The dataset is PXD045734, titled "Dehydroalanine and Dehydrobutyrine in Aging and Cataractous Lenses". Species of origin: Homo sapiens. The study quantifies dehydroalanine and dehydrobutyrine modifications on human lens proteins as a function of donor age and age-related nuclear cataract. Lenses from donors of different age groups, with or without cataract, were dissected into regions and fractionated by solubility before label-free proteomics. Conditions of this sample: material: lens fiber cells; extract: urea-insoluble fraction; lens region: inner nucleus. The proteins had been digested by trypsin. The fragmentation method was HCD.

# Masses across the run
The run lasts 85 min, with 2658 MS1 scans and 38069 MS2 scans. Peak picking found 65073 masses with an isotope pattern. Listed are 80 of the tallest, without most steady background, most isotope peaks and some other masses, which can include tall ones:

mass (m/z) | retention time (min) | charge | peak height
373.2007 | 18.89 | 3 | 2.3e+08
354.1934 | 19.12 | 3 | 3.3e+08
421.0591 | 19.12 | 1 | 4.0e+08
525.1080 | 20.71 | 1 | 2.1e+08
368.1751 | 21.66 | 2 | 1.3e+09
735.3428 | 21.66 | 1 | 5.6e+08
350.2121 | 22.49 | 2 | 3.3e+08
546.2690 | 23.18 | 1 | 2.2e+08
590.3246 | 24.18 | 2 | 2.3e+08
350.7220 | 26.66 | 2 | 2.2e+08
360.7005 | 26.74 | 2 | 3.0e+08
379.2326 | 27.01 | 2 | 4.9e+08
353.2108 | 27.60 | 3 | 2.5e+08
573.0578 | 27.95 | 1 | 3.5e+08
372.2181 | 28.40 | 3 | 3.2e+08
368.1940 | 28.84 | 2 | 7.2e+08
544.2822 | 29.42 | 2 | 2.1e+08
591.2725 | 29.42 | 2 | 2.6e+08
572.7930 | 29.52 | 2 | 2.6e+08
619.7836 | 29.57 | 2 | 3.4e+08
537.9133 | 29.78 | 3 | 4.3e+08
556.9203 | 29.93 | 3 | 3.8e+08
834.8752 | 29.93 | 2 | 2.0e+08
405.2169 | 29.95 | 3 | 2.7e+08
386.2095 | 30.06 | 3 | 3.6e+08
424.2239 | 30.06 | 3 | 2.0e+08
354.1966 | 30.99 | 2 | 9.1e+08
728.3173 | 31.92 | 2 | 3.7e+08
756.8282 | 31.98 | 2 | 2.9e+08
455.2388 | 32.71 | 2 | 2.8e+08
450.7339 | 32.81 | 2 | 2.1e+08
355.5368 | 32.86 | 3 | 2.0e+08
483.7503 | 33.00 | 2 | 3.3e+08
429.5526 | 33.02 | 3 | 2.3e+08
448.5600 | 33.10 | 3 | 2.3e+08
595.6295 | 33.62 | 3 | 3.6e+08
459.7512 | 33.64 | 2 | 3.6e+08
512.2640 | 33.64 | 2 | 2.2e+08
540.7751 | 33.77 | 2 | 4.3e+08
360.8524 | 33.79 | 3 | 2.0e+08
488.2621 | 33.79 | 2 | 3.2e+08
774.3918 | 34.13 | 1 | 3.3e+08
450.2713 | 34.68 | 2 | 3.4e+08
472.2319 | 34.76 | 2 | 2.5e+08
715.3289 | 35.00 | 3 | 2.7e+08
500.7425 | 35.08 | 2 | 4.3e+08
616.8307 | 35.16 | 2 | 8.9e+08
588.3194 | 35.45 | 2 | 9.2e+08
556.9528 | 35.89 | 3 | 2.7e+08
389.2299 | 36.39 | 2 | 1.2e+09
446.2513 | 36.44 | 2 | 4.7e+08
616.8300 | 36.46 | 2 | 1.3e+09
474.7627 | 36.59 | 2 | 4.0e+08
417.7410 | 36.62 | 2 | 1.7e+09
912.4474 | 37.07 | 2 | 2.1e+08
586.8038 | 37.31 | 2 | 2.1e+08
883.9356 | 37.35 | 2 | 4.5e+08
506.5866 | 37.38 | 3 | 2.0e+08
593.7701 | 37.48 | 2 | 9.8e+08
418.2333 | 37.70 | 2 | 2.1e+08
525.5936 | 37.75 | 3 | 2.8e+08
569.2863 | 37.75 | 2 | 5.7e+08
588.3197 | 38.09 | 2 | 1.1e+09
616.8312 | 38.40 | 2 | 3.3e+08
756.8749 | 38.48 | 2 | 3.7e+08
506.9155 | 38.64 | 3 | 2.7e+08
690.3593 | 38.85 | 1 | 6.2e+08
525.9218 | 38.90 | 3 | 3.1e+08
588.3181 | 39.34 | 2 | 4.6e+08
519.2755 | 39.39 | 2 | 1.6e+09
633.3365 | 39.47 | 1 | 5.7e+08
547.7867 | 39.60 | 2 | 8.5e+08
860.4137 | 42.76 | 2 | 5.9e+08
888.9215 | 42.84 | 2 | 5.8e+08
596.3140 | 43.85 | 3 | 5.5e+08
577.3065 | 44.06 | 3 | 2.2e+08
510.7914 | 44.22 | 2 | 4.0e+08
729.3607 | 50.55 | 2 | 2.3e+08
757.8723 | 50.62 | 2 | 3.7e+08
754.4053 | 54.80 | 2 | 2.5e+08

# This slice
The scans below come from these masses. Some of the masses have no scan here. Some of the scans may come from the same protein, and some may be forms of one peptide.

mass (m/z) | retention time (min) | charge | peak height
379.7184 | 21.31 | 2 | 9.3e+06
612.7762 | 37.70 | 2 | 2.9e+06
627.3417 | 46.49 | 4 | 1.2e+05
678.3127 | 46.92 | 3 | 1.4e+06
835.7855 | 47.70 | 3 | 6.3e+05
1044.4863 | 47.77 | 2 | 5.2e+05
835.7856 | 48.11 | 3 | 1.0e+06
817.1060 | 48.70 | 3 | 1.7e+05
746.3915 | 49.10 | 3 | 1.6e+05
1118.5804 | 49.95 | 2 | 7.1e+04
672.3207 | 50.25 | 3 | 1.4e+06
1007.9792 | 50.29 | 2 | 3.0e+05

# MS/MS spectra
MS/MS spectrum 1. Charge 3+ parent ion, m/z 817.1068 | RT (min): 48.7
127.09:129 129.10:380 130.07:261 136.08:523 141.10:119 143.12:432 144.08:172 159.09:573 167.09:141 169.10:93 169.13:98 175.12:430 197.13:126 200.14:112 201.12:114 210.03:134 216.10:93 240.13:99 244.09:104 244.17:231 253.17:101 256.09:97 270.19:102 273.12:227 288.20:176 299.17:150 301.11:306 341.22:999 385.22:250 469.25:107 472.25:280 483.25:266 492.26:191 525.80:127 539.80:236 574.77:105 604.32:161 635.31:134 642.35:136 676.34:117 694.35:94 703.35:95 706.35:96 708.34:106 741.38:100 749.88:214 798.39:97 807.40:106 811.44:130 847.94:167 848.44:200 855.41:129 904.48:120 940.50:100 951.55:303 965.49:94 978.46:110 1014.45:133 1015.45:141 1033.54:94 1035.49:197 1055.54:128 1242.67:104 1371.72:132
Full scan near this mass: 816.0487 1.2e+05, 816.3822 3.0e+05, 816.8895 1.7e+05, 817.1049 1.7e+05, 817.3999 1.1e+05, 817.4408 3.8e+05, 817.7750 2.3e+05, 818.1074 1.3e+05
Matches:
1) LRDKQ[+0.9840]WHLEGSFPVLATEPPK (prob. 90%)
Protein: Beta-crystallin B1 (CRYBB1, P53674)
Ions assigned: y2 at 244.17, y3 at 341.22, y9 at 951.55, y12 at 1242.67, y13 at 1371.72, y15++ at 811.44, b2 at 270.19, b3 at 385.22, b5 at 642.35, b7 at 965.49, b7++ at 483.25, b8++ at 539.80, b9++ at 604.32, b11++ at 676.34, b12++ at 749.88, b13++ at 798.39, b14++ at 847.94, b15++ at 904.48, y1-H2O at 129.10, b2-NH3 at 253.17, b2-NH3++ at 127.09, internal-PV-CO at 169.13, internal-PV at 197.13, imm(W) at 159.09, b14++ isotope at 848.44

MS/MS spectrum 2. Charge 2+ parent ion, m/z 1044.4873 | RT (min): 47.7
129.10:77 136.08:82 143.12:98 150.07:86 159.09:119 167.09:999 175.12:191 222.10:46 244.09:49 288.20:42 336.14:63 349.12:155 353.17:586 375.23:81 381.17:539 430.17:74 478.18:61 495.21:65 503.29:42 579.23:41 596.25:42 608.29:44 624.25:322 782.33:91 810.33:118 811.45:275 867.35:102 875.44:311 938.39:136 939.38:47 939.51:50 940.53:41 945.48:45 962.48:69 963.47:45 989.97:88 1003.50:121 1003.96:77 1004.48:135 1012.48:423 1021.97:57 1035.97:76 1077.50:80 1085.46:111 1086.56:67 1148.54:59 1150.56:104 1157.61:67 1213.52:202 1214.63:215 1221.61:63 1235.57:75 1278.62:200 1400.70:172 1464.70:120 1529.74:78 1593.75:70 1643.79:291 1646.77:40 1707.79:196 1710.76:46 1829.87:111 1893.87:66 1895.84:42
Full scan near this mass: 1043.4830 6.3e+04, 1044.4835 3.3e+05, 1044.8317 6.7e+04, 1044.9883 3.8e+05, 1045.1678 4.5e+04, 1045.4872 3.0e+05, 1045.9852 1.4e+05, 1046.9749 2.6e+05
Matches:
1) H[+57.0215]WNEWGAFQPQM[+15.9949]QSLR (prob. 65%)
2) [+57.0215]-HWNEWGAFQPQM[+15.9949]QSLR (prob. 20%)
3) another sequence or form (prob. 15%)
Protein: Beta-crystallin B1 (CRYBB1, P53674)
Ions assigned under the best match: y1 at 175.12, y2 at 288.20, y3 at 375.23, y4 at 503.29, y7 at 875.44, y8 at 1003.50, y9 at 1150.56, y10 at 1221.61, y11 at 1278.62, y12 at 1464.70, y13 at 1593.75, y14 at 1707.79, y15 at 1893.87, b2 at 381.17, b3 at 495.21, b4 at 624.25, b5 at 810.33, b6 at 867.35, b7 at 938.39, b8 at 1085.46, b9 at 1213.52, y8-CH4SO at 939.51, y9-CH4SO at 1086.56, y10-CH4SO at 1157.61, y11-CH4SO at 1214.63, y12-CH4SO at 1400.70, y13-CH4SO at 1529.74, y14-CH4SO at 1643.79, y15-CH4SO at 1829.87, b3-NH3 at 478.18, b15-H2O at 1895.84, a1 at 167.09, a2 at 353.17, a4 at 596.25, a5 at 782.33, prec-CH4SO++ at 1012.48, prec-NH3++ at 1035.97, internal-NE at 244.09, internal-WNE at 430.17, imm(W) at 159.09

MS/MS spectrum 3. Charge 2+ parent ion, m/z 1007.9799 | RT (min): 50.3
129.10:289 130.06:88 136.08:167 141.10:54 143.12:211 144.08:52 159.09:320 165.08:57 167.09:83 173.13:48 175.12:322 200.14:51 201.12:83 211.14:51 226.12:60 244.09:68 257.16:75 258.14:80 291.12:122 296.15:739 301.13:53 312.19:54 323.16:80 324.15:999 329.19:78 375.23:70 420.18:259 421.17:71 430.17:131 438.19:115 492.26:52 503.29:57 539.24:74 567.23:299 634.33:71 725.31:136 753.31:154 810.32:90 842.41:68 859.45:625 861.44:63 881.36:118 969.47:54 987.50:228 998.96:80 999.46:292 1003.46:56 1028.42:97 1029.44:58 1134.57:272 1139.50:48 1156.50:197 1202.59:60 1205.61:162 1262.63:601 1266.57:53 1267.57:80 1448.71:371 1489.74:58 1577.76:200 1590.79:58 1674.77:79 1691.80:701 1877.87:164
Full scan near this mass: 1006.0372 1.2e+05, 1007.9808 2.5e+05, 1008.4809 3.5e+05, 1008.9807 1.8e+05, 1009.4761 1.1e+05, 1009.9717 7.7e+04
Matches:
1) HWNEWGAFQPQMQSLR (prob. 99%)
Protein: Beta-crystallin B1 (CRYBB1, P53674)
Ions assigned: y1 at 175.12, y3 at 375.23, y4 at 503.29, y5 at 634.33, y7 at 859.45, y8 at 987.50, y9 at 1134.57, y10 at 1205.61, y11 at 1262.63, y12 at 1448.71, y13 at 1577.76, y14 at 1691.80, y15 at 1877.87, b2 at 324.15, b3 at 438.19, b4 at 567.23, b5 at 753.31, b6 at 810.32, b7 at 881.36, b9 at 1156.50, y14-NH3 at 1674.77, b3-H2O at 420.18, a2 at 296.15, a4 at 539.24, a5 at 725.31, prec-H2O++ at 998.96, prec-NH3++ at 999.46, internal-SL-CO at 173.13, internal-SL at 201.12, internal-QP at 226.12, internal-NE at 244.09, internal-WN at 301.13, internal-WNE at 430.17, imm(W) at 159.09

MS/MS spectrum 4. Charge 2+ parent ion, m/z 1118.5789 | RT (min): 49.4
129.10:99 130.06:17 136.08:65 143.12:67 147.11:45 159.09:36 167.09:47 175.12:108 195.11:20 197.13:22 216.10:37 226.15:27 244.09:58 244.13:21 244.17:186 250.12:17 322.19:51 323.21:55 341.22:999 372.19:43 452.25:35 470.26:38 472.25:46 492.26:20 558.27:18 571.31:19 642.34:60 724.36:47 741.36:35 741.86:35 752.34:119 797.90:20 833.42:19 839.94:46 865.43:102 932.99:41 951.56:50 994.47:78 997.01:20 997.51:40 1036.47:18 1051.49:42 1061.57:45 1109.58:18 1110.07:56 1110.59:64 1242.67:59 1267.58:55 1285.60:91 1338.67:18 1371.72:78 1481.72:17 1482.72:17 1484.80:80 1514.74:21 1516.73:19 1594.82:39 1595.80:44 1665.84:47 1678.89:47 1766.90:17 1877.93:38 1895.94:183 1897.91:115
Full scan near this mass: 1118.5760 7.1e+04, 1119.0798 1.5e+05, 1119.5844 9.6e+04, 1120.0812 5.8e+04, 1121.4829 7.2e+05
Compared with scan 1, this peptide measures about 213.16 Da lighter. Recurring here: that scan's y2, y3, y9, y12 and y13. Shifted by that mass, divided by the ion's charge: scan 1's b7 to 752.34 (b5 here), b14++ to 741.36 (b12++ here), b15++ to 797.90 (b13++ here).
Matches:
1) DKQWH[+57.0215]LEGSFPVLATEPPK (prob. 90%)
Protein: Beta-crystallin B1 (CRYBB1, P53674)
Ions assigned: y1 at 147.11, y2 at 244.17, y3 at 341.22, y4 at 470.26, y5 at 571.31, y6 at 642.34, y9 at 951.56, y12 at 1242.67, y13 at 1371.72, y14 at 1484.80, y15 at 1678.89, y15++ at 839.94, y16++ at 932.99, b2 at 244.13, b3 at 372.19, b4 at 558.27, b5 at 752.34, b6 at 865.43, b7 at 994.47, b8 at 1051.49, b10 at 1285.60, b12 at 1481.72, b12++ at 741.36, b13 at 1594.82, b13++ at 797.90, b14 at 1665.84, b14++ at 833.42, b15 at 1766.90, b16 at 1895.94, b17++ at 997.01, y1-H2O at 129.10, y2-H2O at 226.15, y3-H2O at 323.21, y4-H2O at 452.25, b10-H2O at 1267.58, b16-H2O at 1877.93, a5 at 724.36, prec-H2O++ at 1109.58, prec-NH3++ at 1110.07, internal-PP at 195.11, internal-PV at 197.13, imm(W) at 159.09, b12++ isotope at 741.86, b17++ isotope at 997.51, b12 isotope at 1482.72

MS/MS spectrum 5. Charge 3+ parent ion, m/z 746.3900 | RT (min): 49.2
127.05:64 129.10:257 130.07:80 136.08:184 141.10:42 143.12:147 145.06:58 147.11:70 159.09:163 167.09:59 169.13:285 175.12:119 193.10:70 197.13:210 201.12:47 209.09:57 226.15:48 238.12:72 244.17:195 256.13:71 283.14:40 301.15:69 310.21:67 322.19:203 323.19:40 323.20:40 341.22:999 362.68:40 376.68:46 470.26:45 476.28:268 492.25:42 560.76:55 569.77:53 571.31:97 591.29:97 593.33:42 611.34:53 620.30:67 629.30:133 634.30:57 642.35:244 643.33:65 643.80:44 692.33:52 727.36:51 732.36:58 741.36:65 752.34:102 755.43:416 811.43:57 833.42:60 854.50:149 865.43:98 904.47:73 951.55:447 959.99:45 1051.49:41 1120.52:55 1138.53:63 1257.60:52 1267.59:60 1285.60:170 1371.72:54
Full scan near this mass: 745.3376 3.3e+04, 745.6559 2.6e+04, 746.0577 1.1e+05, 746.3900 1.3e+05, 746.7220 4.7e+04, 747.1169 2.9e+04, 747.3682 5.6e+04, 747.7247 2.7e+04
Matches:
1) DK[+58.0055]QWHLEGSFPVLATEPPK (prob. 40%)
2) another sequence or form (prob. 60%)
Protein: Beta-crystallin B1 (CRYBB1, P53674), if the peptide is right
Ions assigned: y1 at 147.11, y2 at 244.17, y3 at 341.22, y4 at 470.26, y5 at 571.31, y6 at 642.35, y7 at 755.43, y8 at 854.50, y9 at 951.55, y9++ at 476.28, y11++ at 593.33, y13 at 1371.72, y15++ at 811.43, y16++ at 904.47, y1-H2O at 129.10, y2-H2O at 226.15, y17-NH3++ at 959.99, internal-GS-H2O at 127.05, internal-GS at 145.06, internal-PV-CO at 169.13, internal-PV at 197.13, internal-PVL at 310.21, internal-PVLATE at 611.34, imm(W) at 159.09

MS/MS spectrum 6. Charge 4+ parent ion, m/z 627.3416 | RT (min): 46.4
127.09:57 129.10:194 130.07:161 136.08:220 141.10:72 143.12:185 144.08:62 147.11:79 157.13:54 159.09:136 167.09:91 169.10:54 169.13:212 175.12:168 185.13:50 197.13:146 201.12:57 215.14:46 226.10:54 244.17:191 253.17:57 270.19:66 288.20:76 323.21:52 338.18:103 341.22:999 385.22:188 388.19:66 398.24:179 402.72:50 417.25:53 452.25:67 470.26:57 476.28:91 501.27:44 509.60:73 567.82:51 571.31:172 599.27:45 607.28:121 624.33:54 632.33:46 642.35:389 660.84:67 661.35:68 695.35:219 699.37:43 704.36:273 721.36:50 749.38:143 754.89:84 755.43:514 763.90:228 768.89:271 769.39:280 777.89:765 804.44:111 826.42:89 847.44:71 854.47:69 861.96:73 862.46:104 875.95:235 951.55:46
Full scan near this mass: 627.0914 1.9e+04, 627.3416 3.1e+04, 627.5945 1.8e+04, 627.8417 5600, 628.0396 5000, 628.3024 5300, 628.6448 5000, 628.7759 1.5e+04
Matches:
1) LRDK[+58.0055]QWHLEGSFPVLATEPPK (prob. 30%)
2) another sequence or form (prob. 70%)
Protein: Beta-crystallin B1 (CRYBB1, P53674), if the peptide is right
Ions assigned: y1 at 147.11, y2 at 244.17, y3 at 341.22, y4 at 470.26, y6 at 642.35, y7 at 755.43, y9 at 951.55, y9++ at 476.28, b2 at 270.19, b3 at 385.22, y1-H2O at 129.10, y3-H2O at 323.21, y4-H2O at 452.25, y6-H2O at 624.33, b2-NH3 at 253.17, b2-NH3++ at 127.09, b12-H2O++ at 769.39, imm(W) at 159.09

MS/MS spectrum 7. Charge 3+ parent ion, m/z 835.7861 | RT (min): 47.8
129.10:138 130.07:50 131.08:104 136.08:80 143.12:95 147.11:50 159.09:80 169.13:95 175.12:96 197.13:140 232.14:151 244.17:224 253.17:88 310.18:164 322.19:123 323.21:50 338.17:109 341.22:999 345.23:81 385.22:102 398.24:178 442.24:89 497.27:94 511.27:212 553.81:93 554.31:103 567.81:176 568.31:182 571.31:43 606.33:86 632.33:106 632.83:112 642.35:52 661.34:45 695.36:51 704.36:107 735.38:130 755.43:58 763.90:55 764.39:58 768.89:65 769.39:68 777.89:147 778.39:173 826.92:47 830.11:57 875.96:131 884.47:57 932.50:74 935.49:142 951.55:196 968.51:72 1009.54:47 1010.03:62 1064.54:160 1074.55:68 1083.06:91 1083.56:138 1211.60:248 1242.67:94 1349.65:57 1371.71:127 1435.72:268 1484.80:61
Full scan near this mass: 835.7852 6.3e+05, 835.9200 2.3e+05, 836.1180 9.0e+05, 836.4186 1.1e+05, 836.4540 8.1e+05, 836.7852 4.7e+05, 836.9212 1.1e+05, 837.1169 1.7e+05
Matches:
1) LRD[+57.0215]KQWHLEGSFPVLATEPPK (prob. 25%)
2) LRDK[+57.0215]QWHLEGSFPVLATEPPK (prob. 25%)
3) LRDKQWH[+57.0215]LEGSFPVLATEPPK (prob. 15%)
4) [+57.0215]-LRDKQWHLEGSFPVLATEPPK (prob. 10%)
5) another sequence or form (prob. 25%)
Protein: Beta-crystallin B1 (CRYBB1, P53674), if the peptide is right
Ions assigned under the best match: y1 at 147.11, y2 at 244.17, y3 at 341.22, y5 at 571.31, y6 at 642.35, y7 at 755.43, y9 at 951.55, y12 at 1242.67, y13 at 1371.71, y14 at 1484.80, b3 at 442.24, b6 at 884.47, b7++ at 511.27, b8++ at 567.81, b9++ at 632.33, b11++ at 704.36, b12++ at 777.89, b14++ at 875.96, b15++ at 932.50, b18++ at 1083.06, y1-H2O at 129.10, b2-NH3 at 253.17, b11-H2O++ at 695.36, b12-H2O++ at 768.89, b12-NH3++ at 769.39, b17-NH3++ at 1010.03, b18-NH3++ at 1074.55, prec-NH3+++ at 830.11, internal-PV-CO at 169.13, internal-PV at 197.13, imm(W) at 159.09, b8++ isotope at 568.31, b9++ isotope at 632.83, b12++ isotope at 778.39, b18++ isotope at 1083.56

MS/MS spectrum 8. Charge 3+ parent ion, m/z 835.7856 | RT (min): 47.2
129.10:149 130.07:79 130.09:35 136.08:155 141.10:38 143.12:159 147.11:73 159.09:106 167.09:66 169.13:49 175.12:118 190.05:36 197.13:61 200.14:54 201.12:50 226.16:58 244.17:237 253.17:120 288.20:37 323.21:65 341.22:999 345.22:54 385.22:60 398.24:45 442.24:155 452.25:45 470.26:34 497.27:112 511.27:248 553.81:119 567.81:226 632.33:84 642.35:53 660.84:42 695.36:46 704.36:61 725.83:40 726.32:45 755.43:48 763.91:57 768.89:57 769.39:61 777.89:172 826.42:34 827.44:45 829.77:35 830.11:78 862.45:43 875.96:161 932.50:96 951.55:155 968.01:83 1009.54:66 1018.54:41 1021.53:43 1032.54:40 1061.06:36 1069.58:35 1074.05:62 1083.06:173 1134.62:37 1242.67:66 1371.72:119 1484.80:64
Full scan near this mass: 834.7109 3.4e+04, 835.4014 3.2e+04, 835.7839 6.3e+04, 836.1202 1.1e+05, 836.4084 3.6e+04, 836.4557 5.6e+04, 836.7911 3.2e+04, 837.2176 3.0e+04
Relative to scan 1, the neutral mass is about 56.04 Da heavier. Recurring here: scan 1's b3, y2, y3, y9, y12 and y13. Moved by the same mass, divided by the ion's charge: that scan's b7 to 1021.53, b7++ to 511.27, b8++ to 567.81, b9++ to 632.33, b11++ to 704.36.
Matches:
1) LRDKQWH[+57.0215]LEGSFPVLATEPPK (prob. 65%)
2) another sequence or form (prob. 35%)
Protein: Beta-crystallin B1 (CRYBB1, P53674), if the peptide is right
Ions assigned: y1 at 147.11, y2 at 244.17, y3 at 341.22, y4 at 470.26, y6 at 642.35, y7 at 755.43, y9 at 951.55, y12 at 1242.67, y13 at 1371.72, y14 at 1484.80, y18++ at 1061.06, b3 at 385.22, b7 at 1021.53, b7++ at 511.27, b8 at 1134.62, b8++ at 567.81, b9++ at 632.33, b10++ at 660.84, b11++ at 704.36, b12++ at 777.89, b13++ at 826.42, b14++ at 875.96, b15++ at 932.50, b16++ at 968.01, b17++ at 1018.54, b18++ at 1083.06, y1-H2O at 129.10, y1-NH3 at 130.09, y2-H2O at 226.16, y3-H2O at 323.21, y4-H2O at 452.25, b2-NH3 at 253.17, b11-H2O++ at 695.36, b12-H2O++ at 768.89, b12-NH3++ at 769.39, b17-H2O++ at 1009.54, b18-H2O++ at 1074.05, prec-H2O+++ at 829.77, prec-NH3+++ at 830.11, internal-PV-CO at 169.13, internal-PV at 197.13, imm(W) at 159.09

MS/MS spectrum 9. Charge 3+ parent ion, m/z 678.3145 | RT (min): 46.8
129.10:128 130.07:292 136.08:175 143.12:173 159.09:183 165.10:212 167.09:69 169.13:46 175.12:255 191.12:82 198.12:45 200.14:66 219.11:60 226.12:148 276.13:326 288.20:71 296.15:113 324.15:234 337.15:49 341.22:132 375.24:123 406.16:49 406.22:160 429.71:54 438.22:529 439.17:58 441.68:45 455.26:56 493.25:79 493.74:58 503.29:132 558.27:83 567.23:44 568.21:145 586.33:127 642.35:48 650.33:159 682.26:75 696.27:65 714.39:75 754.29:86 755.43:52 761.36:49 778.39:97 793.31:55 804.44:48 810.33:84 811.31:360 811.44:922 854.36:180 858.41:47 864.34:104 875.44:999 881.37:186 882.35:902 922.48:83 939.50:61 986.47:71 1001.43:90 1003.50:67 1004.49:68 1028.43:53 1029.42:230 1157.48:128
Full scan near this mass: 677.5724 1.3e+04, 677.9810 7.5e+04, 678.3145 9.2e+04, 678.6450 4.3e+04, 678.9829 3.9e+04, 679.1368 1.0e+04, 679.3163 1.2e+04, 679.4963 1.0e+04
Matches:
1) HWN[+0.9840]EWGAFQPQM[+15.9949]QSLR isolated at M+1 (prob. 90%)
Protein: Beta-crystallin B1 (CRYBB1, P53674)
Ions assigned: y1 at 175.12, y2 at 288.20, y3 at 375.24, y4 at 503.29, y5 at 650.33, y6 at 778.39, y7 at 875.44, y7++ at 438.22, y8 at 1003.50, b2 at 324.15, b3 at 439.17, b4 at 568.21, b5 at 754.29, b6 at 811.31, b6++ at 406.16, b7 at 882.35, b7++ at 441.68, b8 at 1029.42, b9 at 1157.48, y5-CH4SO at 586.33, y6-CH4SO at 714.39, y6-NH3 at 761.36, y7-CH4SO at 811.44, y7-NH3 at 858.41, y7-CH4SO++ at 406.22, y7-NH3++ at 429.71, y8-CH4SO at 939.50, y8-NH3 at 986.47, y8-H2O++ at 493.25, y8-NH3++ at 493.74, b6-H2O at 793.31, b7-H2O at 864.34, a2 at 296.15, a7 at 854.36, a8 at 1001.43, internal-AF-CO at 191.12, internal-QP-CO at 198.12, internal-AF at 219.11, internal-QP at 226.12, internal-FQ at 276.13, imm(W) at 159.09, y8 isotope at 1004.49

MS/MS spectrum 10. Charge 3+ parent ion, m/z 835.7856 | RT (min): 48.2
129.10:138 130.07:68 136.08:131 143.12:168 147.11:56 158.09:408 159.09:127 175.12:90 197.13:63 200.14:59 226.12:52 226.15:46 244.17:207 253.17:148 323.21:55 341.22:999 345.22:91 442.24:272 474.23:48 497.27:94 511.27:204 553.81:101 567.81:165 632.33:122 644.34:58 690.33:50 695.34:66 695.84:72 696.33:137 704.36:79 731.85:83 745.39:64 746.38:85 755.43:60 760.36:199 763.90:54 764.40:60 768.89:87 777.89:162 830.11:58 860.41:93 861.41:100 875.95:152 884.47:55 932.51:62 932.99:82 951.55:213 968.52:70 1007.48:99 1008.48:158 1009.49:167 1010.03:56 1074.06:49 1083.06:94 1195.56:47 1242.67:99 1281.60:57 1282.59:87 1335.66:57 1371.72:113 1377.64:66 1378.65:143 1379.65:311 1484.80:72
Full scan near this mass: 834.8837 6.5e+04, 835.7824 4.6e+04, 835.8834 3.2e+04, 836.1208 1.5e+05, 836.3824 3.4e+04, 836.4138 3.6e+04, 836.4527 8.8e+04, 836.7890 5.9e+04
Matches:
1) LRD[+57.0215]KQWHLEGSFPVLATEPPK (prob. 35%)
2) [+57.0215]-LRDKQWHLEGSFPVLATEPPK (prob. 15%)
3) LRDKQWH[+57.0215]LEGSFPVLATEPPK (prob. 10%)
4) another sequence or form (prob. 40%)
Protein: Beta-crystallin B1 (CRYBB1, P53674), if the peptide is right
Ions assigned under the best match: y1 at 147.11, y2 at 244.17, y3 at 341.22, y7 at 755.43, y9 at 951.55, y12 at 1242.67, y13 at 1371.72, y14 at 1484.80, b3 at 442.24, b6 at 884.47, b7++ at 511.27, b8++ at 567.81, b9++ at 632.33, b11++ at 704.36, b12++ at 777.89, b14++ at 875.95, b15++ at 932.51, b18++ at 1083.06, y1-H2O at 129.10, y2-H2O at 226.15, y3-H2O at 323.21, b2-NH3 at 253.17, b11-NH3++ at 695.84, b12-H2O++ at 768.89, b17-NH3++ at 1010.03, b18-H2O++ at 1074.06, prec-NH3+++ at 830.11, internal-PV at 197.13, imm(W) at 159.09

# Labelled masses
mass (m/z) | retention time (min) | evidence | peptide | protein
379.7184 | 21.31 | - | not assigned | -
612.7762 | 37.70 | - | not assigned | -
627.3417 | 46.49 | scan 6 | LRDK[+58.0055]QWHLEGSFPVLATEPPK (only a guess) | CRYBB1, if the peptide is right
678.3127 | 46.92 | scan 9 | HWN[+0.9840]EWGAFQPQM[+15.9949]QSLR isolated at M+1 | CRYBB1
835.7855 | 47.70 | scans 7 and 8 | LRDKQWH[+57.0215]LEGSFPVLATEPPK (uncertain) | CRYBB1, if the peptide is right
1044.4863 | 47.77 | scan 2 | H[+57.0215]WNEWGAFQPQM[+15.9949]QSLR (site uncertain) | CRYBB1
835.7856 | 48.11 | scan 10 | LRD[+57.0215]KQWHLEGSFPVLATEPPK (only a guess) | CRYBB1, if the peptide is right
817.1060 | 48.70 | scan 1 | LRDKQ[+0.9840]WHLEGSFPVLATEPPK | CRYBB1
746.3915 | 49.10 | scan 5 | DK[+58.0055]QWHLEGSFPVLATEPPK (only a guess) | CRYBB1, if the peptide is right
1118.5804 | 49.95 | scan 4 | DKQWH[+57.0215]LEGSFPVLATEPPK | CRYBB1
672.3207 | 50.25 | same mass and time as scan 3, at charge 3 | HWNEWGAFQPQMQSLR | CRYBB1
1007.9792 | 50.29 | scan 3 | HWNEWGAFQPQMQSLR | CRYBB1

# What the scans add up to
- Scans 1, 2, 3, 4 and 9: 3 peptides of Beta-crystallin B1 (CRYBB1, P53674). These scans cover residues 215-230 and 232-252 of its 252 residues. Scans 5, 6, 7, 8 and 10 may belong here too.